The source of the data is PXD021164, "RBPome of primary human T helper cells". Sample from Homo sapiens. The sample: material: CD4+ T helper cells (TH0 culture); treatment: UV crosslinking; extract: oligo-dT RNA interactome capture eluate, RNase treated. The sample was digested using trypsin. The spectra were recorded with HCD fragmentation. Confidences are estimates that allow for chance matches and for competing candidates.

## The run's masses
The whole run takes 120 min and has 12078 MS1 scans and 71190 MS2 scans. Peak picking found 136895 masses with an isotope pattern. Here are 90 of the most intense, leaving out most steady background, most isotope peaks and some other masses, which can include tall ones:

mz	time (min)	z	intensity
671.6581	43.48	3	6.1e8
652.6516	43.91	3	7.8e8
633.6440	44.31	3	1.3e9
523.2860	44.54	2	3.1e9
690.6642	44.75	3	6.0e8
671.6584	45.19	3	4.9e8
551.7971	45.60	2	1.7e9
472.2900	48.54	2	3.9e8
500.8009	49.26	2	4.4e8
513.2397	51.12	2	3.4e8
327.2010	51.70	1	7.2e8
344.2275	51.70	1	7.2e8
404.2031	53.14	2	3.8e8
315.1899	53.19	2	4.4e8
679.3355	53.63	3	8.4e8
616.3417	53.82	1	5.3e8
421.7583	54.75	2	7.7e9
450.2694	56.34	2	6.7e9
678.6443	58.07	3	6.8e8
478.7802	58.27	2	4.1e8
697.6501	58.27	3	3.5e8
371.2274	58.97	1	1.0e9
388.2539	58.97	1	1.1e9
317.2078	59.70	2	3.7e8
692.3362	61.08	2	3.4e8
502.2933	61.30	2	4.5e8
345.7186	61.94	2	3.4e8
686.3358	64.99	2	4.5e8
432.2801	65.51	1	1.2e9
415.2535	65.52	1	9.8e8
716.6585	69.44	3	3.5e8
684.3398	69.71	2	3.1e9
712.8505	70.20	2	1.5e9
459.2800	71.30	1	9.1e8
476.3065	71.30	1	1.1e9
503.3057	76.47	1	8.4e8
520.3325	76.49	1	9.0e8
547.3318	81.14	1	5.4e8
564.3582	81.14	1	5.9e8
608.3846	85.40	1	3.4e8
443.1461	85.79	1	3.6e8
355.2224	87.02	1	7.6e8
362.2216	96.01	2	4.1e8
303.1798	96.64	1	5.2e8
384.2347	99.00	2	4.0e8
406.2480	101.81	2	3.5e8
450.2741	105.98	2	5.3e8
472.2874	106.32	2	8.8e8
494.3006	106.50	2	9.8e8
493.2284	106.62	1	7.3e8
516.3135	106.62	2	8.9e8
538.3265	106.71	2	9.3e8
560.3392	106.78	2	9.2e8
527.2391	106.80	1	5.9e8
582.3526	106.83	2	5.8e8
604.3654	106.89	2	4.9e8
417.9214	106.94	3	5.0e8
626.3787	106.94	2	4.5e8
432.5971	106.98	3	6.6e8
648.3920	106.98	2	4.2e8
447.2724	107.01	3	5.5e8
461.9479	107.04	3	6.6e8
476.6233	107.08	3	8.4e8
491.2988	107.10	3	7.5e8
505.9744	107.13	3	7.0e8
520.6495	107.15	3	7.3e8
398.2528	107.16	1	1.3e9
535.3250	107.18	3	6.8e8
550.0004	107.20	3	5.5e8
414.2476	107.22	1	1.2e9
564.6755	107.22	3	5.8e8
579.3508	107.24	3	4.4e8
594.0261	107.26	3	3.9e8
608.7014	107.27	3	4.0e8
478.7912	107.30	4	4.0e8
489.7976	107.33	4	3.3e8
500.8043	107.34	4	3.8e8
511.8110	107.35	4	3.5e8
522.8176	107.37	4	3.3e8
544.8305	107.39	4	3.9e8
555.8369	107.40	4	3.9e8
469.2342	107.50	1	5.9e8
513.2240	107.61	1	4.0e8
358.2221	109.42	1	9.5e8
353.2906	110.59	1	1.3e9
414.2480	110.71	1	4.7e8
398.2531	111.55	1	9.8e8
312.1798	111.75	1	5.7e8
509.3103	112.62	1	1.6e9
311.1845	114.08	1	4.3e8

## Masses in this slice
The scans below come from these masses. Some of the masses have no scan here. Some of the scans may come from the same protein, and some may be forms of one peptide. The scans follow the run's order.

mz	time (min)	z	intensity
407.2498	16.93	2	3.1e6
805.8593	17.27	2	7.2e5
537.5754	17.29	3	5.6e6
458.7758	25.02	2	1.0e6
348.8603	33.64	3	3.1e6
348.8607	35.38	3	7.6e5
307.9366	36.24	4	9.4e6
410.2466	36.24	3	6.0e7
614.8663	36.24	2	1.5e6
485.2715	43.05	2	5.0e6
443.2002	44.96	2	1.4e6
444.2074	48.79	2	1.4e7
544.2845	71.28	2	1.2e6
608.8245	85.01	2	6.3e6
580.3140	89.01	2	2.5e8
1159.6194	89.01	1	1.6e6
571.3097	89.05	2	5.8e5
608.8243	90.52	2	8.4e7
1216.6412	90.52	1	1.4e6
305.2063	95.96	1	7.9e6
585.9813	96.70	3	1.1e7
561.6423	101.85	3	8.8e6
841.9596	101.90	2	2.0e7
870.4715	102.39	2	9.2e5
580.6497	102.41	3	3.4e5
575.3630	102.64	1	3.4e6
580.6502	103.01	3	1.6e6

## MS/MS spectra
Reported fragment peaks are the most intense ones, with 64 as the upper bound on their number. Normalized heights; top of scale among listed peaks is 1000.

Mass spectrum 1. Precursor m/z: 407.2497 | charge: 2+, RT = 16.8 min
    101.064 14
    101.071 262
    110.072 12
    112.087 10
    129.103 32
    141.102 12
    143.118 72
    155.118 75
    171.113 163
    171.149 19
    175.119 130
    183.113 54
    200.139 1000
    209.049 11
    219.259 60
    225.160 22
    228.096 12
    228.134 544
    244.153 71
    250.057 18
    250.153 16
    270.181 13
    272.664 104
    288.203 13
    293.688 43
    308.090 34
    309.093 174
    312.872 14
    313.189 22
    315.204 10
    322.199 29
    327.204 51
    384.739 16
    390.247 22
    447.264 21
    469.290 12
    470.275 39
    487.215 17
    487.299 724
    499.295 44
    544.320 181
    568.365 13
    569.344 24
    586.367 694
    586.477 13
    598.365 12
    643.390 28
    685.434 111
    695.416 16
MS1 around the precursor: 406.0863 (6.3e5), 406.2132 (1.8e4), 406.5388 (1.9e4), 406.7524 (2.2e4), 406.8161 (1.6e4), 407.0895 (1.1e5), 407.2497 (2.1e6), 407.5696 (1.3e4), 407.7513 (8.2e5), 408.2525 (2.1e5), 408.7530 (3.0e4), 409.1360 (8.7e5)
Assignment: (cam)-AVVPSKR
Estimated confidence: about even
Could also be: nothing close
From: Heterogeneous nuclear ribonucleoproteins C1/C2 (HNRNPC, P07910) (or a close relative), if the peptide is right
Explained peaks:
    101.064 14 (?)
    101.071 262 (a1)
    110.072 12 (?)
    112.087 10 (Imm-R-NH3)
    129.103 32 (?)
    141.102 12 (?)
    143.118 72 (?)
    155.118 75 (?)
    171.113 163 (?)
    171.149 19 (?)
    175.119 130 (y1)
    183.113 54 (?)
    200.139 1000 (a2)
    209.049 11 (?)
    219.259 60 (?)
    225.160 22 (?)
    228.096 12 (?)
    228.134 544 (b2)
    244.153 71 (y4++)
    250.057 18 (?)
    250.153 16 (?)
    270.181 13 (?)
    272.664 104 (?)
    288.203 13 (?)
    293.688 43 (y5++)
    308.090 34 (?)
    309.093 174 (?)
    312.872 14 (?)
    313.189 22 (internal PSK)
    315.204 10 (?)
    322.199 29 (?)
    327.204 51 (b3)
    384.739 16 (?)
    390.247 22 (y3)
    447.264 21 (?)
    469.290 12 (y4-H2O)
    470.275 39 (y4-NH3)
    487.215 17 (?)
    487.299 724 (y4)
    499.295 44 (?)
    544.320 181 (?)
    568.365 13 (?)
    569.344 24 (y5-NH3)
    586.367 694 (y5)
    586.477 13 (?)
    598.365 12 (?)
    643.390 28 (?)
    685.434 111 (y6)
    695.416 16 (?)

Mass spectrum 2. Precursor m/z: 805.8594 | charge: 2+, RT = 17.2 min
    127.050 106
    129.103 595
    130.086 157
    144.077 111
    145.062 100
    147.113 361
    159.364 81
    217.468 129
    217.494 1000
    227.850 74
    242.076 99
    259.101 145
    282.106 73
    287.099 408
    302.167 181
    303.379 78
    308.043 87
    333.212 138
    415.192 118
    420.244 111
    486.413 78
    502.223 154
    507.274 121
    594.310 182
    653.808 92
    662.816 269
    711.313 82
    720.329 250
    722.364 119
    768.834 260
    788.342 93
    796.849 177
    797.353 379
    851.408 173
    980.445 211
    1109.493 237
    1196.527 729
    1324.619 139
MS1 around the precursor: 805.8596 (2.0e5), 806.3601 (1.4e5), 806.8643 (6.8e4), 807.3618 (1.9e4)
Assignment: (cam)-NDKSEEEQSSSSVK
Estimated confidence: highly likely
Could also be: nothing close
From: Heterogeneous nuclear ribonucleoproteins C1/C2 (HNRNPC, P07910)
Explained peaks:
    127.050 106 (?)
    129.103 595 (y1-H2O)
    130.086 157 (y1-NH3)
    144.077 111 (a1)
    145.062 100 (?)
    147.113 361 (y1)
    159.364 81 (?)
    217.468 129 (?)
    217.494 1000 (?)
    227.850 74 (?)
    242.076 99 (?)
    259.101 145 (a2)
    282.106 73 (?)
    287.099 408 (b2)
    302.167 181 (?)
    303.379 78 (?)
    308.043 87 (?)
    333.212 138 (y3)
    415.192 118 (b3)
    420.244 111 (y4)
    486.413 78 (?)
    502.223 154 (b4)
    507.274 121 (y5)
    594.310 182 (y6)
    653.808 92 (y12-H2O++)
    662.816 269 (y12++)
    711.313 82 (y13-H2O++)
    720.329 250 (y13++)
    722.364 119 (y7)
    768.834 260 (?)
    788.342 93 (?)
    796.849 177 (precursor-H2O++)
    797.353 379 (precursor-NH3++)
    851.408 173 (y8)
    980.445 211 (y9)
    1109.493 237 (y10)
    1196.527 729 (y11)
    1324.619 139 (y12)

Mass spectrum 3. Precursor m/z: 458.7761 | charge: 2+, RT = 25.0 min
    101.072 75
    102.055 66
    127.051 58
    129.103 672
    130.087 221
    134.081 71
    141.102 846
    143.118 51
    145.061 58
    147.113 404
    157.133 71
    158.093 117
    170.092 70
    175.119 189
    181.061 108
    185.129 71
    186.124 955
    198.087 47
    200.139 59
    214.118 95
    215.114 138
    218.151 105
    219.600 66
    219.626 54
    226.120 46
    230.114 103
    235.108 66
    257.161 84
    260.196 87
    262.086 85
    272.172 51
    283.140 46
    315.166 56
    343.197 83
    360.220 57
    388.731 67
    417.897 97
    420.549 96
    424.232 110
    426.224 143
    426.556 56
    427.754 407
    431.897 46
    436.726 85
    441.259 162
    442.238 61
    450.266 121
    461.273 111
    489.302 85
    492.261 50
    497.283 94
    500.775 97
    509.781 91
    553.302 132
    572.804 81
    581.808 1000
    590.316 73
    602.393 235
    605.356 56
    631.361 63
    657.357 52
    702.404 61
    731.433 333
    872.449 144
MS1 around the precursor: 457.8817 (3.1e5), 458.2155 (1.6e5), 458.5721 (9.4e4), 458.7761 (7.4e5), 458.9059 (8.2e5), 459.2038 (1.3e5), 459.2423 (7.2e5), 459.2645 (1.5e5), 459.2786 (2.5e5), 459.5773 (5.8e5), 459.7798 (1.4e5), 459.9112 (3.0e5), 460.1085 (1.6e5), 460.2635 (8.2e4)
Assignment: (cam)-KELTQIK
Estimated confidence: more likely than not
Could also be: K(cam)ELTQIK (less likely)
The peaks do not settle the modification site.
From: Heterogeneous nuclear ribonucleoproteins C1/C2 (HNRNPC, P07910) (or a close relative)
Explained peaks (top candidate):
    101.072 75 (Imm-Q)
    102.055 66 (Imm-E)
    127.051 58 (?)
    129.103 672 (y1-H2O)
    130.087 221 (y1-NH3)
    134.081 71 (?)
    141.102 846 (?)
    143.118 51 (?)
    145.061 58 (?)
    147.113 404 (y1)
    157.133 71 (?)
    158.093 117 (?)
    170.092 70 (?)
    175.119 189 (?)
    181.061 108 (?)
    185.129 71 (?)
    186.124 955 (b1)
    198.087 47 (?)
    200.139 59 (?)
    214.118 95 (?)
    215.114 138 (?)
    218.151 105 (?)
    219.600 66 (?)
    219.626 54 (?)
    226.120 46 (?)
    230.114 103 (?)
    235.108 66 (?)
    257.161 84 (?)
    260.196 87 (y2)
    262.086 85 (?)
    272.172 51 (?)
    283.140 46 (?)
    315.166 56 (b2)
    343.197 83 (internal LTQ)
    360.220 57 (?)
    388.731 67 (?)
    417.897 97 (?)
    420.549 96 (?)
    424.232 110 (?)
    426.224 143 (?)
    426.556 56 (?)
    427.754 407 (?)
    431.897 46 (?)
    436.726 85 (?)
    441.259 162 (?)
    442.238 61 (?)
    450.266 121 (precursor-NH3++)
    461.273 111 (?)
    489.302 85 (y4)
    492.261 50 (?)
    497.283 94 (?)
    500.775 97 (?)
    509.781 91 (?)
    553.302 132 (?)
    572.804 81 (?)
    581.808 1000 (?)
    590.316 73 (?)
    602.393 235 (y5)
    605.356 56 (?)
    631.361 63 (?)
    657.357 52 (b5)
    702.404 61 (?)
    731.433 333 (y6)
    872.449 144 (?)

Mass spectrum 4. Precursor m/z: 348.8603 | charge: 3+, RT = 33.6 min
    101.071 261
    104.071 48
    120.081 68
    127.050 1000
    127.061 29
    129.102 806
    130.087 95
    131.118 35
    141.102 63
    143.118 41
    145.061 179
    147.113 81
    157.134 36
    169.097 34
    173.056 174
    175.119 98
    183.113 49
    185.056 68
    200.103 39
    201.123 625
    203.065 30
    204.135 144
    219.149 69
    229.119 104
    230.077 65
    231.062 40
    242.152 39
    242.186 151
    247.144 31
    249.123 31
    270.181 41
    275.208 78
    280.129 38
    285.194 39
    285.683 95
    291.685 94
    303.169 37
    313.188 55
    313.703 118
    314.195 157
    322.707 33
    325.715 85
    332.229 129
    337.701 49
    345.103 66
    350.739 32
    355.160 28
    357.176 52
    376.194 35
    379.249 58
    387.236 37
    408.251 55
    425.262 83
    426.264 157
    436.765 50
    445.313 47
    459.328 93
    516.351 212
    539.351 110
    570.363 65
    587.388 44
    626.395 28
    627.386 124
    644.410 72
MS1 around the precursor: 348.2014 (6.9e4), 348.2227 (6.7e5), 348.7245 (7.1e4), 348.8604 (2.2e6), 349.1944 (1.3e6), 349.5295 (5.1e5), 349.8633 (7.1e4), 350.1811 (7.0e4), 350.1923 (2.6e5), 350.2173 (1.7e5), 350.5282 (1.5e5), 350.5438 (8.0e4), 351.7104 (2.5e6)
Assignment: GDDLQAIK(cam)K
Estimated confidence: less likely
Could also be: nothing close
From: Heterogeneous nuclear ribonucleoproteins C1/C2 (HNRNPC, P07910), if the peptide is right
Explained peaks:
    101.071 261 (Imm-Q)
    104.071 48 (?)
    120.081 68 (?)
    127.050 1000 (?)
    127.061 29 (?)
    129.102 806 (y1-H2O)
    130.087 95 (y1-NH3)
    131.118 35 (?)
    141.102 63 (?)
    143.118 41 (?)
    145.061 179 (a2)
    147.113 81 (y1)
    157.134 36 (?)
    169.097 34 (?)
    173.056 174 (b2)
    175.119 98 (?)
    183.113 49 (?)
    185.056 68 (?)
    200.103 39 (?)
    201.123 625 (?)
    203.065 30 (?)
    204.135 144 (?)
    219.149 69 (?)
    229.119 104 (?)
    230.077 65 (?)
    231.062 40 (?)
    242.152 39 (?)
    242.186 151 (?)
    247.144 31 (?)
    249.123 31 (?)
    270.181 41 (?)
    275.208 78 (?)
    280.129 38 (?)
    285.194 39 (?)
    285.683 95 (?)
    291.685 94 (?)
    303.169 37 (?)
    313.188 55 (internal LQA)
    313.703 118 (?)
    314.195 157 (y5-NH3++)
    322.707 33 (y5++)
    325.715 85 (?)
    332.229 129 (y2)
    337.701 49 (?)
    345.103 66 (?)
    350.739 32 (?)
    355.160 28 (?)
    357.176 52 (internal DLQ)
    376.194 35 (?)
    379.249 58 (y6++)
    387.236 37 (?)
    408.251 55 (?)
    425.262 83 (?)
    426.264 157 (?)
    436.765 50 (y7++)
    445.313 47 (y3)
    459.328 93 (?)
    516.351 212 (y4)
    539.351 110 (?)
    570.363 65 (?)
    587.388 44 (?)
    626.395 28 (?)
    627.386 124 (y5-NH3)
    644.410 72 (y5)

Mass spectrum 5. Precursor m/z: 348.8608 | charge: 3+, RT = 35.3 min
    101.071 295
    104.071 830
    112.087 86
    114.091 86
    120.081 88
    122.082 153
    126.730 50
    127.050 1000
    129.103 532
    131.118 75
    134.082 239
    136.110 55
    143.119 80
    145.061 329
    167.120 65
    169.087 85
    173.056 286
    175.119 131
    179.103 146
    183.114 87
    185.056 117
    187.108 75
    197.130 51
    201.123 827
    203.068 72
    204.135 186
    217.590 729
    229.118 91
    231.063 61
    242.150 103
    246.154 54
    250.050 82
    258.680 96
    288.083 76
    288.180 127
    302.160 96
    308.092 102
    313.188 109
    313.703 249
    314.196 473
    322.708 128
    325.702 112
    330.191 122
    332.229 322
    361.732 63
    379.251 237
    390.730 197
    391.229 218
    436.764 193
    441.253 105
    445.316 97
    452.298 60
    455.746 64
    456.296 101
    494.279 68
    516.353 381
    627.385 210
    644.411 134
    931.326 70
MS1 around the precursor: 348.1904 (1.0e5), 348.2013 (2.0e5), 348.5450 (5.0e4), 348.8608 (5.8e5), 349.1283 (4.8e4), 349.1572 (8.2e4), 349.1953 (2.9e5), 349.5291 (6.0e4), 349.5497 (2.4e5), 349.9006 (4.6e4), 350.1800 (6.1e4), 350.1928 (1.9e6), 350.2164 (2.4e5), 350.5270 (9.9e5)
Assignment: GDDLQAIKK(cam)
Estimated confidence: about even
Could also be: GDDLQAIK(cam)K (less likely)
The peaks do not settle the modification site.
From: Heterogeneous nuclear ribonucleoproteins C1/C2 (HNRNPC, P07910), if the peptide is right
Explained peaks (top candidate):
    101.071 295 (Imm-Q)
    104.071 830 (?)
    112.087 86 (?)
    114.091 86 (?)
    120.081 88 (?)
    122.082 153 (?)
    126.730 50 (?)
    127.050 1000 (?)
    129.103 532 (?)
    131.118 75 (?)
    134.082 239 (?)
    136.110 55 (?)
    143.119 80 (?)
    145.061 329 (a2)
    167.120 65 (?)
    169.087 85 (?)
    173.056 286 (b2)
    175.119 131 (?)
    179.103 146 (?)
    183.114 87 (?)
    185.056 117 (?)
    187.108 75 (y1-NH3)
    197.130 51 (?)
    201.123 827 (?)
    203.068 72 (?)
    204.135 186 (y1)
    217.590 729 (?)
    229.118 91 (?)
    231.063 61 (?)
    242.150 103 (?)
    246.154 54 (?)
    250.050 82 (?)
    258.680 96 (y4++)
    288.083 76 (b3)
    288.180 127 (?)
    302.160 96 (?)
    308.092 102 (?)
    313.188 109 (internal LQA)
    313.703 249 (?)
    314.196 473 (y5-NH3++)
    322.708 128 (y5++)
    325.702 112 (?)
    330.191 122 (?)
    332.229 322 (y2)
    361.732 63 (?)
    379.251 237 (y6++)
    390.730 197 (?)
    391.229 218 (?)
    436.764 193 (y7++)
    441.253 105 (?)
    445.316 97 (y3)
    452.298 60 (?)
    455.746 64 (?)
    456.296 101 (?)
    494.279 68 (y8++)
    516.353 381 (y4)
    627.385 210 (y5-NH3)
    644.411 134 (y5)
    931.326 70 (?)

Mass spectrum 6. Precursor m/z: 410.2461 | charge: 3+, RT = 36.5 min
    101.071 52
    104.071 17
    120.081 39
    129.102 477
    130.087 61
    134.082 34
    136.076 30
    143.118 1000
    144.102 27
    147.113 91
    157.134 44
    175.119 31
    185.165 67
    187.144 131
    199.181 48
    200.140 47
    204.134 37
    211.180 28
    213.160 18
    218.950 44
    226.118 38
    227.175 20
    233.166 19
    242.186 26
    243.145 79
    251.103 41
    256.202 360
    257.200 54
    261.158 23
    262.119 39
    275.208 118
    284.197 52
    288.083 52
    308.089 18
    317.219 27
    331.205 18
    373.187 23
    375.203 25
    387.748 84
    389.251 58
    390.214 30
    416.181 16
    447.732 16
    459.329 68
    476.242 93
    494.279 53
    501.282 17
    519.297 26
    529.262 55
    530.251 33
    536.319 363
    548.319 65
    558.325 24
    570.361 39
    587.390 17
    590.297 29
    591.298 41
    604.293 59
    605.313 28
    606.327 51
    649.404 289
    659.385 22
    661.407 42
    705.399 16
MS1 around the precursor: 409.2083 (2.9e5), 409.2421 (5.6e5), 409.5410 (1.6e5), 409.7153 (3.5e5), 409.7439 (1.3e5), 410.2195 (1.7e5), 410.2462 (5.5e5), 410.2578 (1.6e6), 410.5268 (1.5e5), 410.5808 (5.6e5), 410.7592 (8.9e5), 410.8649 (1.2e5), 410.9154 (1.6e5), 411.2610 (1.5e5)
Assignment: LKGDDLQAIKK
Estimated confidence: highly likely
Could also be: nothing close
From: Heterogeneous nuclear ribonucleoproteins C1/C2 (HNRNPC, P07910)
Explained peaks:
    101.071 52 (Imm-Q)
    104.071 17 (?)
    120.081 39 (?)
    129.102 477 (y1-H2O)
    130.087 61 (y1-NH3)
    134.082 34 (?)
    136.076 30 (?)
    143.118 1000 (?)
    144.102 27 (?)
    147.113 91 (y1)
    157.134 44 (?)
    175.119 31 (?)
    185.165 67 (?)
    187.144 131 (?)
    199.181 48 (?)
    200.140 47 (?)
    204.134 37 (?)
    211.180 28 (?)
    213.160 18 (?)
    218.950 44 (?)
    226.118 38 (?)
    227.175 20 (?)
    233.166 19 (?)
    242.186 26 (b2)
    243.145 79 (?)
    251.103 41 (?)
    256.202 360 (?)
    257.200 54 (?)
    261.158 23 (?)
    262.119 39 (?)
    275.208 118 (y2)
    284.197 52 (?)
    288.083 52 (?)
    308.089 18 (?)
    317.219 27 (?)
    331.205 18 (?)
    373.187 23 (?)
    375.203 25 (?)
    387.748 84 (?)
    389.251 58 (?)
    390.214 30 (?)
    416.181 16 (?)
    447.732 16 (?)
    459.329 68 (y4)
    476.242 93 (?)
    494.279 53 (y9++)
    501.282 17 (?)
    519.297 26 (?)
    529.262 55 (b5)
    530.251 33 (?)
    536.319 363 (?)
    548.319 65 (?)
    558.325 24 (y10++)
    570.361 39 (y5-NH3)
    587.390 17 (y5)
    590.297 29 (?)
    591.298 41 (?)
    604.293 59 (?)
    605.313 28 (?)
    606.327 51 (?)
    649.404 289 (?)
    659.385 22 (?)
    661.407 42 (?)
    705.399 16 (?)

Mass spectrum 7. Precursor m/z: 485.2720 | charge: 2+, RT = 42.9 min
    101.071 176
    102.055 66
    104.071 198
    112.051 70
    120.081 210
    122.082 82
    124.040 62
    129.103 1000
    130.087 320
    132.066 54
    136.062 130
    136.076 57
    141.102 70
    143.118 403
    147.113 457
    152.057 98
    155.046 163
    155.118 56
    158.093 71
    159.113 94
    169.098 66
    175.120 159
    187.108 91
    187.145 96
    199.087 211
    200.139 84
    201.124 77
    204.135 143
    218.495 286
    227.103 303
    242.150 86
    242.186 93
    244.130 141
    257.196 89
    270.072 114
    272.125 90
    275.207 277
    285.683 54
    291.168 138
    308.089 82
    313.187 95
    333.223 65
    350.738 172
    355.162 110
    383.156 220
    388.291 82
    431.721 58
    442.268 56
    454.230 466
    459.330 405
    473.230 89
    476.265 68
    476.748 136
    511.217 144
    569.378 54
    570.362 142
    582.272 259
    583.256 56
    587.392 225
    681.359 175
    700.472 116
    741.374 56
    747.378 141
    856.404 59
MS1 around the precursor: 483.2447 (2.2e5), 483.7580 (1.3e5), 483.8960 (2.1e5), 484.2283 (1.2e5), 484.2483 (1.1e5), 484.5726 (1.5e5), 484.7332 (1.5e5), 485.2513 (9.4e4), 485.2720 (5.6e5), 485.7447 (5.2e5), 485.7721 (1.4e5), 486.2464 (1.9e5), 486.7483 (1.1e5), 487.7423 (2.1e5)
Against scan 6, the neutral mass is about 259.19 Da lighter. The peaks in common include scan 6's y1, y2, y4 and y5. Moved by the same mass: scan 6's b5 to 270.072 (b3 here).
Assignment: GD(-h2o)DLQAIKK
Estimated confidence: highly likely
Could also be: nothing close
From: Heterogeneous nuclear ribonucleoproteins C1/C2 (HNRNPC, P07910)
Explained peaks:
    101.071 176 (Imm-Q)
    102.055 66 (?)
    104.071 198 (?)
    112.051 70 (?)
    120.081 210 (?)
    122.082 82 (?)
    124.040 62 (?)
    129.103 1000 (y1-H2O)
    130.087 320 (y1-NH3)
    132.066 54 (?)
    136.062 130 (?)
    136.076 57 (?)
    141.102 70 (?)
    143.118 403 (?)
    147.113 457 (y1)
    152.057 98 (?)
    155.046 163 (b2)
    155.118 56 (?)
    158.093 71 (?)
    159.113 94 (?)
    169.098 66 (?)
    175.120 159 (?)
    187.108 91 (?)
    187.145 96 (?)
    199.087 211 (?)
    200.139 84 (?)
    201.124 77 (?)
    204.135 143 (?)
    218.495 286 (?)
    227.103 303 (?)
    242.150 86 (?)
    242.186 93 (?)
    244.130 141 (?)
    257.196 89 (y2-H2O)
    270.072 114 (b3)
    272.125 90 (?)
    275.207 277 (y2)
    285.683 54 (y5-NH3++)
    291.168 138 (?)
    308.089 82 (?)
    313.187 95 (internal LQA)
    333.223 65 (?)
    350.738 172 (y6++)
    355.162 110 (a4)
    383.156 220 (b4)
    388.291 82 (y3)
    431.721 58 (?)
    442.268 56 (?)
    454.230 466 (?)
    459.330 405 (y4)
    473.230 89 (?)
    476.265 68 (precursor-H2O++)
    476.748 136 (?)
    511.217 144 (b5)
    569.378 54 (?)
    570.362 142 (y5-NH3)
    582.272 259 (?)
    583.256 56 (?)
    587.392 225 (y5)
    681.359 175 (?)
    700.472 116 (y6)
    741.374 56 (?)
    747.378 141 (?)
    856.404 59 (?)

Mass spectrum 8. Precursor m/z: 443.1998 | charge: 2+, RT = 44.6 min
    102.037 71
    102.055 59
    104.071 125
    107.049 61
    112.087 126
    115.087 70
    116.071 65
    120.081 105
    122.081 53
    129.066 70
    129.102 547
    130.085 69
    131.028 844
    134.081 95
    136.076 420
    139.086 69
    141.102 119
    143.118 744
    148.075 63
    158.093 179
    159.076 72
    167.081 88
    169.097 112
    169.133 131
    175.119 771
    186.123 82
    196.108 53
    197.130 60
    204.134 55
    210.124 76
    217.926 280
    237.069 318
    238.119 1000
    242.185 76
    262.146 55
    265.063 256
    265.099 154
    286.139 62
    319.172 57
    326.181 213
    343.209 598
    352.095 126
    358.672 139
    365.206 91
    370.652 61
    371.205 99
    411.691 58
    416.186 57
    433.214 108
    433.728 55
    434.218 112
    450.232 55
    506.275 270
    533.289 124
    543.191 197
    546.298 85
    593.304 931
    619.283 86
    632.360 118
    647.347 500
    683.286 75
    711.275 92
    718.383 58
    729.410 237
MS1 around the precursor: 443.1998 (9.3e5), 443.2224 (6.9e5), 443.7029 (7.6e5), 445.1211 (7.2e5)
Assignment: no peptide assigned

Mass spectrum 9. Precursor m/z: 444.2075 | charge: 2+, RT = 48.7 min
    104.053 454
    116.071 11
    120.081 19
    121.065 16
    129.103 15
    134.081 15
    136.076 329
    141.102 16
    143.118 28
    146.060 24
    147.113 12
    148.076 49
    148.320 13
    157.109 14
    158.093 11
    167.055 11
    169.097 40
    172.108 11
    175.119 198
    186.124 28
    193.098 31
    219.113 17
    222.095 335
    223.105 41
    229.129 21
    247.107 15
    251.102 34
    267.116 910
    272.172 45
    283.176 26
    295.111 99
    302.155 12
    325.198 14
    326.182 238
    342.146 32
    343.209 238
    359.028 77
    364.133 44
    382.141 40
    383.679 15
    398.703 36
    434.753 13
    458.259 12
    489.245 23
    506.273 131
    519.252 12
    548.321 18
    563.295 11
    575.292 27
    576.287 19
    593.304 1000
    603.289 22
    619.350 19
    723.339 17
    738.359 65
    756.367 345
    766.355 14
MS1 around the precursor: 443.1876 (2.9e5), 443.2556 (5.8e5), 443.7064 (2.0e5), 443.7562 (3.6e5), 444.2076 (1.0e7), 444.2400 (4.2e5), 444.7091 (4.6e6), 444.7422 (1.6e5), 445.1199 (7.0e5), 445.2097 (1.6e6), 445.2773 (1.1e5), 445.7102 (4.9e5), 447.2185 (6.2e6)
Assignment: MYSYPAR
Estimated confidence: almost certain
Could also be: nothing close
From: Heterogeneous nuclear ribonucleoproteins C1/C2 (HNRNPC, P07910)
Explained peaks:
    104.053 454 (Imm-M)
    116.071 11 (?)
    120.081 19 (?)
    121.065 16 (?)
    129.103 15 (?)
    134.081 15 (?)
    136.076 329 (Imm-Y)
    141.102 16 (internal PA-CO)
    143.118 28 (?)
    146.060 24 (?)
    147.113 12 (?)
    148.076 49 (?)
    148.320 13 (?)
    157.109 14 (y1-H2O)
    158.093 11 (y1-NH3)
    167.055 11 (?)
    169.097 40 (internal PA)
    172.108 11 (?)
    175.119 198 (y1)
    186.124 28 (?)
    193.098 31 (?)
    219.113 17 (?)
    222.095 335 (?)
    223.105 41 (?)
    229.129 21 (y2-NH3)
    247.107 15 (?)
    251.102 34 (internal YS)
    267.116 910 (a2)
    272.172 45 (?)
    283.176 26 (?)
    295.111 99 (b2)
    302.155 12 (?)
    325.198 14 (y3-H2O)
    326.182 238 (y3-NH3)
    342.146 32 (?)
    343.209 238 (y3)
    359.028 77 (?)
    364.133 44 (b3-H2O)
    382.141 40 (b3)
    383.679 15 (?)
    398.703 36 (?)
    434.753 13 (?)
    458.259 12 (?)
    489.245 23 (y4-NH3)
    506.273 131 (y4)
    519.252 12 (?)
    548.321 18 (?)
    563.295 11 (?)
    575.292 27 (y5-H2O)
    576.287 19 (?)
    593.304 1000 (y5)
    603.289 22 (?)
    619.350 19 (?)
    723.339 17 (?)
    738.359 65 (y6-H2O)
    756.367 345 (y6)
    766.355 14 (?)

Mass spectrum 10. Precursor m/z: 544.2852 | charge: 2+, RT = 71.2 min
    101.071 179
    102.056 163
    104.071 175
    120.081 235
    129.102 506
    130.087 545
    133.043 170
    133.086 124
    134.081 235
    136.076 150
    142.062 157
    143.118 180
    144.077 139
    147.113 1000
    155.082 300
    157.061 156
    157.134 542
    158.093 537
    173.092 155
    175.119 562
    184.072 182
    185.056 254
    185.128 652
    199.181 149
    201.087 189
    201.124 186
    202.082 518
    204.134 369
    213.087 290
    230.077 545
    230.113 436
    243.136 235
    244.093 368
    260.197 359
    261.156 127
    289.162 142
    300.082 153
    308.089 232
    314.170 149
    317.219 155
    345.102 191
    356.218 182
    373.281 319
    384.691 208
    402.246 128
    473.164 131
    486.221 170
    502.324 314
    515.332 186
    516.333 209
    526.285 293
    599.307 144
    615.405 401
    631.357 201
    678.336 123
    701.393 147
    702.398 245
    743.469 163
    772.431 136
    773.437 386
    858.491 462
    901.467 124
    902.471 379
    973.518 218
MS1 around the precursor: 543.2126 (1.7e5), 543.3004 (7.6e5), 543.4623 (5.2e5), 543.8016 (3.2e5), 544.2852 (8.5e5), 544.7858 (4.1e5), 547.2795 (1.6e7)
Assignment: (cam)-GDDQLELIK
Estimated confidence: more likely than not
Could also be: GD(cam)DQLELIK (less likely)
The peaks do not settle the modification site.
From: Heterogeneous nuclear ribonucleoproteins C1/C2 (HNRNPC, P07910) (or a close relative)
Explained peaks (top candidate):
    101.071 179 (Imm-Q)
    102.056 163 (Imm-E)
    104.071 175 (?)
    120.081 235 (?)
    129.102 506 (y1-H2O)
    130.087 545 (y1-NH3)
    133.043 170 (?)
    133.086 124 (?)
    134.081 235 (?)
    136.076 150 (?)
    142.062 157 (?)
    143.118 180 (?)
    144.077 139 (?)
    147.113 1000 (y1)
    155.082 300 (?)
    157.061 156 (?)
    157.134 542 (?)
    158.093 537 (?)
    173.092 155 (?)
    175.119 562 (?)
    184.072 182 (?)
    185.056 254 (?)
    185.128 652 (?)
    199.181 149 (?)
    201.087 189 (?)
    201.124 186 (?)
    202.082 518 (a2)
    204.134 369 (?)
    213.087 290 (?)
    230.077 545 (b2)
    230.113 436 (?)
    243.136 235 (?)
    244.093 368 (?)
    260.197 359 (y2)
    261.156 127 (?)
    289.162 142 (?)
    300.082 153 (?)
    308.089 232 (?)
    314.170 149 (?)
    317.219 155 (?)
    345.102 191 (b3)
    356.218 182 (internal LEL)
    373.281 319 (y3)
    384.691 208 (?)
    402.246 128 (?)
    473.164 131 (b4)
    486.221 170 (internal DQLE)
    502.324 314 (y4)
    515.332 186 (?)
    516.333 209 (?)
    526.285 293 (?)
    599.307 144 (?)
    615.405 401 (y5)
    631.357 201 (?)
    678.336 123 (?)
    701.393 147 (?)
    702.398 245 (?)
    743.469 163 (y6)
    772.431 136 (?)
    773.437 386 (?)
    858.491 462 (y7)
    901.467 124 (?)
    902.471 379 (?)
    973.518 218 (y8)

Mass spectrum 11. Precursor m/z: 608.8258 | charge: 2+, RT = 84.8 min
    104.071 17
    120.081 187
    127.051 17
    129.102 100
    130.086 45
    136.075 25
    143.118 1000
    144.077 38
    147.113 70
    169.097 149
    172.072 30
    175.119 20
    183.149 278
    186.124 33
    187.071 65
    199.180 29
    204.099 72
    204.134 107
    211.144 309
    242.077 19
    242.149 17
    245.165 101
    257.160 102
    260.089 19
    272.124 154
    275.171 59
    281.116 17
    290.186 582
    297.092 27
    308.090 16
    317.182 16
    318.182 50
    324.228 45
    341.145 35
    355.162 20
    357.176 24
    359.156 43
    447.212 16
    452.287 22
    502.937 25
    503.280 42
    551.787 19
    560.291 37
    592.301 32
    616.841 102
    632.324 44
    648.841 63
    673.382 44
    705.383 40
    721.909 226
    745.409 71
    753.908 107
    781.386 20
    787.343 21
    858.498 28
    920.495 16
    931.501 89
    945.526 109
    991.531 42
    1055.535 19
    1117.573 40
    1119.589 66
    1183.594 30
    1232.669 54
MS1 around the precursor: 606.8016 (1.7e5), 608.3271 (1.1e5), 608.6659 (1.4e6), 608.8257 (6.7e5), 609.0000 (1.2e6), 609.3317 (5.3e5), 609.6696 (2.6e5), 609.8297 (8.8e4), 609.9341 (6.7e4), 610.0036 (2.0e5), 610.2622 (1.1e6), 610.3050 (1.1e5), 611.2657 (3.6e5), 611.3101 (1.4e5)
Assignment: VD(cam)SLLENLEK
Estimated confidence: less likely
Could also be: nothing close
From: Heterogeneous nuclear ribonucleoproteins C1/C2 (HNRNPC, P07910) (or a close relative), if the peptide is right
Explained peaks:
    104.071 17 (?)
    120.081 187 (?)
    127.051 17 (?)
    129.102 100 (y1-H2O)
    130.086 45 (y1-NH3)
    136.075 25 (?)
    143.118 1000 (?)
    144.077 38 (?)
    147.113 70 (y1)
    169.097 149 (?)
    172.072 30 (?)
    175.119 20 (?)
    183.149 278 (?)
    186.124 33 (?)
    187.071 65 (?)
    199.180 29 (?)
    204.099 72 (?)
    204.134 107 (?)
    211.144 309 (?)
    242.077 19 (?)
    242.149 17 (?)
    245.165 101 (?)
    257.160 102 (?)
    260.089 19 (?)
    272.124 154 (b2)
    275.171 59 (?)
    281.116 17 (?)
    290.186 582 (?)
    297.092 27 (?)
    308.090 16 (?)
    317.182 16 (?)
    318.182 50 (?)
    324.228 45 (?)
    341.145 35 (b3-H2O)
    355.162 20 (?)
    357.176 24 (?)
    359.156 43 (b3)
    447.212 16 (?)
    452.287 22 (?)
    502.937 25 (?)
    503.280 42 (y4)
    551.787 19 (?)
    560.291 37 (?)
    592.301 32 (?)
    616.841 102 (?)
    632.324 44 (y5)
    648.841 63 (?)
    673.382 44 (?)
    705.383 40 (?)
    721.909 226 (?)
    745.409 71 (y6)
    753.908 107 (?)
    781.386 20 (?)
    787.343 21 (?)
    858.498 28 (y7)
    920.495 16 (?)
    931.501 89 (?)
    945.526 109 (y8)
    991.531 42 (?)
    1055.535 19 (?)
    1117.573 40 (y9)
    1119.589 66 (?)
    1183.594 30 (?)
    1232.669 54 (?)

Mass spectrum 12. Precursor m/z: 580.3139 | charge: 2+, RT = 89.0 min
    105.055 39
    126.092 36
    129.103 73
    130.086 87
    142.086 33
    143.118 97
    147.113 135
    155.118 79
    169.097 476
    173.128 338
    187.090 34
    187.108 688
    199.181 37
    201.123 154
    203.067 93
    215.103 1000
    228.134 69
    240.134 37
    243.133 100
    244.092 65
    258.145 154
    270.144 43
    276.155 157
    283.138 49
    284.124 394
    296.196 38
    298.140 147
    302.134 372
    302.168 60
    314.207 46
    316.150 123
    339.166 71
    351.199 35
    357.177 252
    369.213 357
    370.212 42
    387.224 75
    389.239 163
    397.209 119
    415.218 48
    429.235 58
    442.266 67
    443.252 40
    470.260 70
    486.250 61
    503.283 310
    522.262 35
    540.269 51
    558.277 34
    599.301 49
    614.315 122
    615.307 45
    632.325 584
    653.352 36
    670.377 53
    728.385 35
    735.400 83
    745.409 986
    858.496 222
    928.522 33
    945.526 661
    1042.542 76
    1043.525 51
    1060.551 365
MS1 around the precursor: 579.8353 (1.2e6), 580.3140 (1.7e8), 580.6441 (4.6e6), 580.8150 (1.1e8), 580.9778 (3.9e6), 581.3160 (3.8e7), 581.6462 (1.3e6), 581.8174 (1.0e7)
Assignment: VDSLLENLEK
Estimated confidence: almost certain
Could also be: nothing close
From: Heterogeneous nuclear ribonucleoproteins C1/C2 (HNRNPC, P07910) (or a close relative)
Explained peaks:
    105.055 39 (?)
    126.092 36 (?)
    129.103 73 (y1-H2O)
    130.086 87 (y1-NH3)
    142.086 33 (?)
    143.118 97 (?)
    147.113 135 (y1)
    155.118 79 (?)
    169.097 476 (?)
    173.128 338 (internal SL-CO)
    187.090 34 (?)
    187.108 688 (a2)
    199.181 37 (?)
    201.123 154 (internal SL)
    203.067 93 (internal DS)
    215.103 1000 (b2)
    228.134 69 (internal NL)
    240.134 37 (?)
    243.133 100 (internal LE)
    244.092 65 (internal EN)
    258.145 154 (y2-H2O)
    270.144 43 (?)
    276.155 157 (y2)
    283.138 49 (?)
    284.124 394 (b3-H2O)
    296.196 38 (internal SLL-H2O)
    298.140 147 (internal DSL-H2O)
    302.134 372 (b3)
    302.168 60 (?)
    314.207 46 (internal SLL)
    316.150 123 (internal DSL)
    339.166 71 (internal LEN-H2O)
    351.199 35 (?)
    357.177 252 (internal LEN)
    369.213 357 (?)
    370.212 42 (?)
    387.224 75 (a4)
    389.239 163 (y3)
    397.209 119 (b4-H2O)
    415.218 48 (b4)
    429.235 58 (internal DSLL)
    442.266 67 (?)
    443.252 40 (internal SLLE)
    470.260 70 (internal LLEN)
    486.250 61 (?)
    503.283 310 (y4)
    522.262 35 (y9-NH3++)
    540.269 51 (?)
    558.277 34 (?)
    599.301 49 (?)
    614.315 122 (y5-H2O)
    615.307 45 (?)
    632.325 584 (y5)
    653.352 36 (?)
    670.377 53 (?)
    728.385 35 (y6-NH3)
    735.400 83 (?)
    745.409 986 (y6)
    858.496 222 (y7)
    928.522 33 (?)
    945.526 661 (y8)
    1042.542 76 (y9-H2O)
    1043.525 51 (y9-NH3)
    1060.551 365 (y9)

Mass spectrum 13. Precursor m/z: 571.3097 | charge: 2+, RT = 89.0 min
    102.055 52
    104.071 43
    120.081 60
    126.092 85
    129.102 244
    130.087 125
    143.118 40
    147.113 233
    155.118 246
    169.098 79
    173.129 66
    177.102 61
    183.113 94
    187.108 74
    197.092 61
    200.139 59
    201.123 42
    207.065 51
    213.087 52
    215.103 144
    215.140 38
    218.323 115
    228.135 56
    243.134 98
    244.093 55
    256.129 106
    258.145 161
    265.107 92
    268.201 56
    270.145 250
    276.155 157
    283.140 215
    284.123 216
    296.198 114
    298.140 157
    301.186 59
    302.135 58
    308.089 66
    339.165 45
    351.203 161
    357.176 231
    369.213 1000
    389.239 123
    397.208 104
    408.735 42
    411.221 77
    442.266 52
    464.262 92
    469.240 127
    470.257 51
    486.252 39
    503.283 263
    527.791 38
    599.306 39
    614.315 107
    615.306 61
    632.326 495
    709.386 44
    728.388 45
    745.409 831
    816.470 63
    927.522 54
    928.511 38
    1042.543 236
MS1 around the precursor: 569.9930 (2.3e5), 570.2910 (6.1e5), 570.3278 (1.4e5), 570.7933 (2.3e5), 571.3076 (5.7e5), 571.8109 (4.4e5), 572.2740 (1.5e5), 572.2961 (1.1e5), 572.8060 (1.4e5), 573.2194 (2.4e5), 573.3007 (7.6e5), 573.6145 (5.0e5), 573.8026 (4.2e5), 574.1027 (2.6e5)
Relative to scan 12, the neutral mass is about 18.01 Da lighter. Recurring here: scan 12's b2, y1, y2, y3, y4, y5 and y6. Shifted by that mass: scan 12's b3 to 284.123, b4 to 397.208, y8 to 927.522, y9 to 1042.543.
Assignment: VDS(-h2o)LLENLEK
Estimated confidence: about even
Could also be: nothing close
From: Heterogeneous nuclear ribonucleoproteins C1/C2 (HNRNPC, P07910) (or a close relative), if the peptide is right
Explained peaks:
    102.055 52 (Imm-E)
    104.071 43 (?)
    120.081 60 (?)
    126.092 85 (?)
    129.102 244 (y1-H2O)
    130.087 125 (y1-NH3)
    143.118 40 (?)
    147.113 233 (y1)
    155.118 246 (internal S(-h2o)L-CO)
    169.098 79 (?)
    173.129 66 (?)
    177.102 61 (?)
    183.113 94 (internal S(-h2o)L)
    187.108 74 (a2)
    197.092 61 (b2-H2O)
    200.139 59 (internal NL-CO)
    201.123 42 (?)
    207.065 51 (?)
    213.087 52 (?)
    215.103 144 (b2)
    215.140 38 (internal LE-CO)
    218.323 115 (?)
    228.135 56 (internal NL)
    243.134 98 (internal LE)
    244.093 55 (internal EN)
    256.129 106 (a3)
    258.145 161 (y2-H2O)
    265.107 92 (?)
    268.201 56 (?)
    270.145 250 (?)
    276.155 157 (y2)
    283.140 215 (?)
    284.123 216 (b3)
    296.198 114 (internal S(-h2o)LL)
    298.140 157 (internal DS(-h2o)L)
    301.186 59 (?)
    302.135 58 (?)
    308.089 66 (?)
    339.165 45 (internal LEN-H2O)
    351.203 161 (?)
    357.176 231 (internal LEN)
    369.213 1000 (a4)
    389.239 123 (y3)
    397.208 104 (b4)
    408.735 42 (?)
    411.221 77 (internal DS(-h2o)LL)
    442.266 52 (?)
    464.262 92 (y8++)
    469.240 127 (?)
    470.257 51 (?)
    486.252 39 (y4-NH3)
    503.283 263 (y4)
    527.791 38 (?)
    599.306 39 (?)
    614.315 107 (y5-H2O)
    615.306 61 (?)
    632.326 495 (y5)
    709.386 44 (?)
    728.388 45 (y6-NH3)
    745.409 831 (y6)
    816.470 63 (?)
    927.522 54 (y8)
    928.511 38 (?)
    1042.543 236 (y9)

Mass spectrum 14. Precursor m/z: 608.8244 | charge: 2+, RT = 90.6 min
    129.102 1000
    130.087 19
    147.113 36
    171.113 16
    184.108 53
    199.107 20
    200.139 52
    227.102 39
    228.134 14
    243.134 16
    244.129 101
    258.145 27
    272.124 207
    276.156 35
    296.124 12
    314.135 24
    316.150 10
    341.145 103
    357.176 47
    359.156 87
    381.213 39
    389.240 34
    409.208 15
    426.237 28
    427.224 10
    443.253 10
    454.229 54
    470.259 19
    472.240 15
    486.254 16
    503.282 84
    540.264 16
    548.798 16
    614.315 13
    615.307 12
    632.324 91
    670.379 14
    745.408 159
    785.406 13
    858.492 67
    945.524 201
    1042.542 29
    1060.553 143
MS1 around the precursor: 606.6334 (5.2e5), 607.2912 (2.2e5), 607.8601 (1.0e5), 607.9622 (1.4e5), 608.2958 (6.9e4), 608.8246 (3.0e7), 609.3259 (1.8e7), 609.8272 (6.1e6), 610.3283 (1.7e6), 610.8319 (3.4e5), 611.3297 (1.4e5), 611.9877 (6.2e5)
Relative to scan 12, this peptide measures about 57.02 Da heavier. Shared peaks include that scan's y2, y3, y4, y5, y6, y7, y8 and y9. Moved by the same mass: that scan's b2 to 272.124, b3 to 359.156, b4 to 472.240.
Assignment: (cam)-VDSLLENLEK
Estimated confidence: highly likely
Could also be: nothing close
From: Heterogeneous nuclear ribonucleoproteins C1/C2 (HNRNPC, P07910) (or a close relative)
Explained peaks:
    129.102 1000 (a1)
    130.087 19 (y1-NH3)
    147.113 36 (y1)
    171.113 16 (?)
    184.108 53 (?)
    199.107 20 (?)
    200.139 52 (internal NL-CO)
    227.102 39 (?)
    228.134 14 (internal NL)
    243.134 16 (internal LE)
    244.129 101 (a2)
    258.145 27 (y2-H2O)
    272.124 207 (b2)
    276.156 35 (y2)
    296.124 12 (?)
    314.135 24 (?)
    316.150 10 (internal DSL)
    341.145 103 (b3-H2O)
    357.176 47 (internal LEN)
    359.156 87 (b3)
    381.213 39 (?)
    389.240 34 (y3)
    409.208 15 (?)
    426.237 28 (?)
    427.224 10 (?)
    443.253 10 (internal SLLE)
    454.229 54 (b4-H2O)
    470.259 19 (internal LLEN)
    472.240 15 (b4)
    486.254 16 (y4-NH3)
    503.282 84 (y4)
    540.264 16 (?)
    548.798 16 (?)
    614.315 13 (y5-H2O)
    615.307 12 (?)
    632.324 91 (y5)
    670.379 14 (?)
    745.408 159 (y6)
    785.406 13 (?)
    858.492 67 (y7)
    945.524 201 (y8)
    1042.542 29 (y9-H2O)
    1060.553 143 (y9)

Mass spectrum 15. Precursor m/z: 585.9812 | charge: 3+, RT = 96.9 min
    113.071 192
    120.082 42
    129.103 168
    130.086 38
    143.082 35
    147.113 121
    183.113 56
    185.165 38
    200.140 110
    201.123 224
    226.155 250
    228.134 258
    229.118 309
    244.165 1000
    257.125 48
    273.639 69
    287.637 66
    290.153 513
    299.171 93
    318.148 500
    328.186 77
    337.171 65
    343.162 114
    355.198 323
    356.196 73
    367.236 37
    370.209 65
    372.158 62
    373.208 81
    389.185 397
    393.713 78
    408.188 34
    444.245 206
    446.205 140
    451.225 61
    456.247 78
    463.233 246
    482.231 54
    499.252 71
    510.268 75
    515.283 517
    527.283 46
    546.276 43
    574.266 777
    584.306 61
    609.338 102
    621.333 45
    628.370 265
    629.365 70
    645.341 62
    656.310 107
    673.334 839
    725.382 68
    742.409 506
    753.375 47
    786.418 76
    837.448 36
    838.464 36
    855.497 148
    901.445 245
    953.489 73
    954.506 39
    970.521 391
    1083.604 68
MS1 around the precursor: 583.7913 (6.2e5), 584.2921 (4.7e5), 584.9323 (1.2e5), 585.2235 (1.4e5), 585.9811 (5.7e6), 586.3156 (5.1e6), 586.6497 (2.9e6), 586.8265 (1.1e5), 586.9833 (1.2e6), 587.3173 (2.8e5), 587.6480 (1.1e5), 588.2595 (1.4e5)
Assignment: (cam)-M(ox)IAGQVLDINLAAEPK
Estimated confidence: more likely than not
Could also be: nothing close
From: Heterogeneous nuclear ribonucleoproteins C1/C2 (HNRNPC, P07910), if the peptide is right
Explained peaks:
    113.071 192 (?)
    120.082 42 (?)
    129.103 168 (y1-H2O)
    130.086 38 (y1-NH3)
    143.082 35 (internal AA)
    147.113 121 (y1)
    183.113 56 (?)
    185.165 38 (?)
    200.140 110 (internal QV-CO)
    201.123 224 (internal LD-CO)
    226.155 250 (y2-H2O)
    228.134 258 (internal QV)
    229.118 309 (internal LD)
    244.165 1000 (y2)
    257.125 48 (internal AGQ)
    273.639 69 (?)
    287.637 66 (?)
    290.153 513 (a2)
    299.171 93 (internal NLA)
    318.148 500 (b2)
    328.186 77 (internal VLD)
    337.171 65 (?)
    343.162 114 (internal DIN)
    355.198 323 (y3-H2O)
    356.196 73 (?)
    367.236 37 (?)
    370.209 65 (internal IAGQ)
    372.158 62 (?)
    373.208 81 (y3)
    389.185 397 (b3)
    393.713 78 (?)
    408.188 34 (?)
    444.245 206 (y4)
    446.205 140 (b4)
    451.225 61 (?)
    456.247 78 (internal QVLD)
    463.233 246 (?)
    482.231 54 (?)
    499.252 71 (?)
    510.268 75 (b5-CH4SO)
    515.283 517 (y5)
    527.283 46 (?)
    546.276 43 (?)
    574.266 777 (b5)
    584.306 61 (?)
    609.338 102 (b6-CH4SO)
    621.333 45 (?)
    628.370 265 (y6)
    629.365 70 (?)
    645.341 62 (a6)
    656.310 107 (b6-NH3)
    673.334 839 (b6)
    725.382 68 (y7-NH3)
    742.409 506 (y7)
    753.375 47 (?)
    786.418 76 (b7)
    837.448 36 (b8-CH4SO)
    838.464 36 (y8-NH3)
    855.497 148 (y8)
    901.445 245 (b8)
    953.489 73 (y9-NH3)
    954.506 39 (?)
    970.521 391 (y9)
    1083.604 68 (y10)

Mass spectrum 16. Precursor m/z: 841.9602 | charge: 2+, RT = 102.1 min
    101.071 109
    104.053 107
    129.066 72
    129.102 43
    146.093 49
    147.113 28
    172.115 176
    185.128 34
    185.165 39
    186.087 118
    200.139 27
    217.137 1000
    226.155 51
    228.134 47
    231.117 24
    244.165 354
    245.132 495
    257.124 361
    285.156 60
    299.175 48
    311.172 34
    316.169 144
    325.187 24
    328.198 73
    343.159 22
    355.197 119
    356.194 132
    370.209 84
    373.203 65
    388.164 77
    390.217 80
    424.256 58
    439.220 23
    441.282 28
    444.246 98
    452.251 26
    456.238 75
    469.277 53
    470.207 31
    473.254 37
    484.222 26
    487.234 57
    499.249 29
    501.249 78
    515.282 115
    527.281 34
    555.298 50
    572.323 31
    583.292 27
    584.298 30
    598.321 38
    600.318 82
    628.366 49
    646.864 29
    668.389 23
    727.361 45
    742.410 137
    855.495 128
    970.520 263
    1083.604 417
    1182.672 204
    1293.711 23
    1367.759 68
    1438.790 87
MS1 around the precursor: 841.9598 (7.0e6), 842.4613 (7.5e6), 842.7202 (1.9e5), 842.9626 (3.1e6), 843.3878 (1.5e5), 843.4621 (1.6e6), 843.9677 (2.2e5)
Assignment: MIAGQVLDINLAAEPK
Estimated confidence: almost certain
Could also be: nothing close
From: Heterogeneous nuclear ribonucleoproteins C1/C2 (HNRNPC, P07910)
Explained peaks:
    101.071 109 (Imm-Q)
    104.053 107 (Imm-M)
    129.066 72 (internal AG)
    129.102 43 (y1-H2O)
    146.093 49 (?)
    147.113 28 (y1)
    172.115 176 (?)
    185.128 34 (internal IA)
    185.165 39 (?)
    186.087 118 (internal GQ)
    200.139 27 (internal QV-CO)
    217.137 1000 (a2)
    226.155 51 (y2-H2O)
    228.134 47 (internal QV)
    231.117 24 (?)
    244.165 354 (y2)
    245.132 495 (b2)
    257.124 361 (internal AGQ)
    285.156 60 (internal GQV)
    299.175 48 (?)
    311.172 34 (?)
    316.169 144 (b3)
    325.187 24 (?)
    328.198 73 (?)
    343.159 22 (internal DIN)
    355.197 119 (y3-H2O)
    356.194 132 (internal AGQV)
    370.209 84 (internal IAGQ)
    373.203 65 (?)
    388.164 77 (?)
    390.217 80 (?)
    424.256 58 (?)
    439.220 23 (?)
    441.282 28 (?)
    444.246 98 (y4)
    452.251 26 (?)
    456.238 75 (?)
    469.277 53 (?)
    470.207 31 (?)
    473.254 37 (a5)
    484.222 26 (b5-NH3)
    487.234 57 (?)
    499.249 29 (?)
    501.249 78 (b5)
    515.282 115 (y5)
    527.281 34 (?)
    555.298 50 (?)
    572.323 31 (a6)
    583.292 27 (b6-NH3)
    584.298 30 (?)
    598.321 38 (?)
    600.318 82 (b6)
    628.366 49 (y6)
    646.864 29 (y12-H2O++)
    668.389 23 (?)
    727.361 45 (?)
    742.410 137 (y7)
    855.495 128 (y8)
    970.520 263 (y9)
    1083.604 417 (y10)
    1182.672 204 (y11)
    1293.711 23 (?)
    1367.759 68 (y13)
    1438.790 87 (y14)

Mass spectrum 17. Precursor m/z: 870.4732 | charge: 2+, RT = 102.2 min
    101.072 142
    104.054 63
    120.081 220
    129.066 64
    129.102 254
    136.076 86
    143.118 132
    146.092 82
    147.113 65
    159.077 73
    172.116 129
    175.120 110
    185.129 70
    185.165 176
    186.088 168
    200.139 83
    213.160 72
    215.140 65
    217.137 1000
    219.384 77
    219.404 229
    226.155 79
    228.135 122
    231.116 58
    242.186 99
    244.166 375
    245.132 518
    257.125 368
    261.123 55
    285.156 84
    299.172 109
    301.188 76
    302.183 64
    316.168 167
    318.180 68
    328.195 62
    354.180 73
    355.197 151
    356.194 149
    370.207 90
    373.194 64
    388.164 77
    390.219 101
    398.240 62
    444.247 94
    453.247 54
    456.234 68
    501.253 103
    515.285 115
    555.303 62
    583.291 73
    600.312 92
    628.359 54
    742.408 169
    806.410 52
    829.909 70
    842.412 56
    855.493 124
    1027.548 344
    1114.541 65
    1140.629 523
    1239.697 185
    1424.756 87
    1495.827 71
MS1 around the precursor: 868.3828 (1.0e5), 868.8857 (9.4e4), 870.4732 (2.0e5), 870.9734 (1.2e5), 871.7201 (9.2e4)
Against scan 16, the neutral mass is about 57.03 Da heavier. Recurring here: scan 16's b6, y1, y2, y4, y5, y6, y7 and y8. Moved by the same mass: scan 16's y9 to 1027.548, y10 to 1140.629, y11 to 1239.697, y13 to 1424.756, y14 to 1495.827.
Assignment: MIAGQVLD(cam)INLAAEPK
Estimated confidence: highly likely
Could also be: nothing close
From: Heterogeneous nuclear ribonucleoproteins C1/C2 (HNRNPC, P07910)
Explained peaks:
    101.072 142 (Imm-Q)
    104.054 63 (Imm-M)
    120.081 220 (?)
    129.066 64 (internal AG)
    129.102 254 (y1-H2O)
    136.076 86 (?)
    143.118 132 (?)
    146.092 82 (?)
    147.113 65 (y1)
    159.077 73 (?)
    172.116 129 (?)
    175.120 110 (?)
    185.129 70 (internal IA)
    185.165 176 (internal VL-CO)
    186.088 168 (internal GQ)
    200.139 83 (internal QV-CO)
    213.160 72 (internal VL)
    215.140 65 (?)
    217.137 1000 (a2)
    219.384 77 (?)
    219.404 229 (?)
    226.155 79 (y2-H2O)
    228.135 122 (internal QV)
    231.116 58 (?)
    242.186 99 (?)
    244.166 375 (y2)
    245.132 518 (b2)
    257.125 368 (internal AGQ)
    261.123 55 (?)
    285.156 84 (internal GQV)
    299.172 109 (internal NLA)
    301.188 76 (?)
    302.183 64 (?)
    316.168 167 (b3)
    318.180 68 (?)
    328.195 62 (?)
    354.180 73 (?)
    355.197 151 (y3-H2O)
    356.194 149 (internal AGQV)
    370.207 90 (internal IAGQ)
    373.194 64 (b4)
    388.164 77 (?)
    390.219 101 (?)
    398.240 62 (internal GQVL)
    444.247 94 (y4)
    453.247 54 (?)
    456.234 68 (?)
    501.253 103 (b5)
    515.285 115 (y5)
    555.303 62 (?)
    583.291 73 (b6-NH3)
    600.312 92 (b6)
    628.359 54 (y6)
    742.408 169 (y7)
    806.410 52 (?)
    829.909 70 (?)
    842.412 56 (?)
    855.493 124 (y8)
    1027.548 344 (y9)
    1114.541 65 (?)
    1140.629 523 (y10)
    1239.697 185 (y11)
    1424.756 87 (y13)
    1495.827 71 (y14)

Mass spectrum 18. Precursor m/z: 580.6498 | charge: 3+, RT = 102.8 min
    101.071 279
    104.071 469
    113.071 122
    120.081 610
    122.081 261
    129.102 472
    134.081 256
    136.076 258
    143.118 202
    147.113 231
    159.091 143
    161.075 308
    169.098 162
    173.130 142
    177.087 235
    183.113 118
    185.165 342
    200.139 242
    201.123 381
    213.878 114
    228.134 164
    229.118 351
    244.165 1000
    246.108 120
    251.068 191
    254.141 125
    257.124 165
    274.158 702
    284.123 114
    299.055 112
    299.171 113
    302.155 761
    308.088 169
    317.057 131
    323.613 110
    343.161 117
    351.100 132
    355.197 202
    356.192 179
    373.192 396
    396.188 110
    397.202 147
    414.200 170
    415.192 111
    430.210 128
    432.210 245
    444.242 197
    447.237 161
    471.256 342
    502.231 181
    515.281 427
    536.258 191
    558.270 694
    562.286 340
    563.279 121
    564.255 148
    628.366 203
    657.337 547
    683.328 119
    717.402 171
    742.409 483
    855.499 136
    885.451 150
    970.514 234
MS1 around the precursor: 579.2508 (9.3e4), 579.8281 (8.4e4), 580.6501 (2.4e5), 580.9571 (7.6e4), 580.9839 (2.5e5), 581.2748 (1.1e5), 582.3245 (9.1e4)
Same neutral mass as scan 17, in a different charge state. A modification may sit on another residue here, which would move the fragments between the two sites. The peaks in common include that scan's y1, y2, y4, y5, y6, y7 and y8.
Assignment: (cam)-MIAGQVLDINLAAEPK
Estimated confidence: more likely than not
Could also be: nothing close
From: Heterogeneous nuclear ribonucleoproteins C1/C2 (HNRNPC, P07910), if the peptide is right
Explained peaks:
    101.071 279 (Imm-Q)
    104.071 469 (?)
    113.071 122 (?)
    120.081 610 (?)
    122.081 261 (?)
    129.102 472 (y1-H2O)
    134.081 256 (?)
    136.076 258 (?)
    143.118 202 (?)
    147.113 231 (y1)
    159.091 143 (?)
    161.075 308 (a1)
    169.098 162 (?)
    173.130 142 (?)
    177.087 235 (?)
    183.113 118 (?)
    185.165 342 (?)
    200.139 242 (internal QV-CO)
    201.123 381 (internal LD-CO)
    213.878 114 (?)
    228.134 164 (internal QV)
    229.118 351 (internal LD)
    244.165 1000 (y2)
    246.108 120 (?)
    251.068 191 (?)
    254.141 125 (?)
    257.124 165 (internal AGQ)
    274.158 702 (a2)
    284.123 114 (?)
    299.055 112 (?)
    299.171 113 (internal NLA)
    302.155 761 (b2)
    308.088 169 (?)
    317.057 131 (?)
    323.613 110 (?)
    343.161 117 (internal DIN)
    351.100 132 (?)
    355.197 202 (y3-H2O)
    356.192 179 (internal AGQV)
    373.192 396 (b3)
    396.188 110 (?)
    397.202 147 (?)
    414.200 170 (?)
    415.192 111 (?)
    430.210 128 (b4)
    432.210 245 (?)
    444.242 197 (y4)
    447.237 161 (?)
    471.256 342 (?)
    502.231 181 (?)
    515.281 427 (y5)
    536.258 191 (?)
    558.270 694 (b5)
    562.286 340 (?)
    563.279 121 (?)
    564.255 148 (?)
    628.366 203 (y6)
    657.337 547 (b6)
    683.328 119 (?)
    717.402 171 (?)
    742.409 483 (y7)
    855.499 136 (y8)
    885.451 150 (b8)
    970.514 234 (y9)

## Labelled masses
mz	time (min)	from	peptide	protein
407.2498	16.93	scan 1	(cam)-AVVPSKR (only a guess)	HNRNPC (or a close relative), if the peptide is right
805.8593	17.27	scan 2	(cam)-NDKSEEEQSSSSVK	HNRNPC
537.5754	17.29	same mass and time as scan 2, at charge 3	(cam)-NDKSEEEQSSSSVK	HNRNPC
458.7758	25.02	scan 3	(cam)-KELTQIK (site uncertain)	HNRNPC (or a close relative)
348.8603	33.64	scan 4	GDDLQAIK(cam)K (only a guess)	HNRNPC, if the peptide is right
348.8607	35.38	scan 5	GDDLQAIKK(cam) (only a guess)	HNRNPC, if the peptide is right
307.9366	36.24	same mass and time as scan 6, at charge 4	LKGDDLQAIKK	HNRNPC
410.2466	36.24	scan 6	LKGDDLQAIKK	HNRNPC
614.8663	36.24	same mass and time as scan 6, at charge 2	LKGDDLQAIKK	HNRNPC
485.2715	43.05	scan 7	GD(-h2o)DLQAIKK	HNRNPC
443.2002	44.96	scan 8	unassigned	-
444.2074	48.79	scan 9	MYSYPAR	HNRNPC
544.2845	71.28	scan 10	(cam)-GDDQLELIK (site uncertain)	HNRNPC (or a close relative)
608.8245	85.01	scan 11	VD(cam)SLLENLEK (only a guess)	HNRNPC (or a close relative), if the peptide is right
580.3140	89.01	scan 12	VDSLLENLEK	HNRNPC (or a close relative)
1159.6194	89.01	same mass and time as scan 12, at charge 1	VDSLLENLEK	HNRNPC (or a close relative)
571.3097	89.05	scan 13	VDS(-h2o)LLENLEK (uncertain)	HNRNPC (or a close relative), if the peptide is right
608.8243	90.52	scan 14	(cam)-VDSLLENLEK	HNRNPC (or a close relative)
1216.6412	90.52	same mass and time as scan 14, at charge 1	(cam)-VDSLLENLEK	HNRNPC (or a close relative)
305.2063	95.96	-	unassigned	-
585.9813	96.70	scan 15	(cam)-M(ox)IAGQVLDINLAAEPK (uncertain)	HNRNPC, if the peptide is right
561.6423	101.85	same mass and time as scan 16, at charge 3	MIAGQVLDINLAAEPK	HNRNPC
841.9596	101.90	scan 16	MIAGQVLDINLAAEPK	HNRNPC
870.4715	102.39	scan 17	MIAGQVLD(cam)INLAAEPK	HNRNPC
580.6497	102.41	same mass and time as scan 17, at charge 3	MIAGQVLD(cam)INLAAEPK	HNRNPC
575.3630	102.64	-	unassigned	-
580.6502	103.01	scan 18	(cam)-MIAGQVLDINLAAEPK (uncertain)	HNRNPC, if the peptide is right

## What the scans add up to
- Scans 2, 3, 6, 7, 9, 10, 12, 14, 16 and 17: 8 peptides of Heterogeneous nuclear ribonucleoproteins C1/C2 (HNRNPC, P07910). These scans cover residues 74-89, 136-142, 188-204, 207-216, 230-243 and 276-284 of its 306 residues. 3 of the peptides could also come from a close relative. Scans 1, 4, 5, 11, 13, 15 and 18 may belong here too.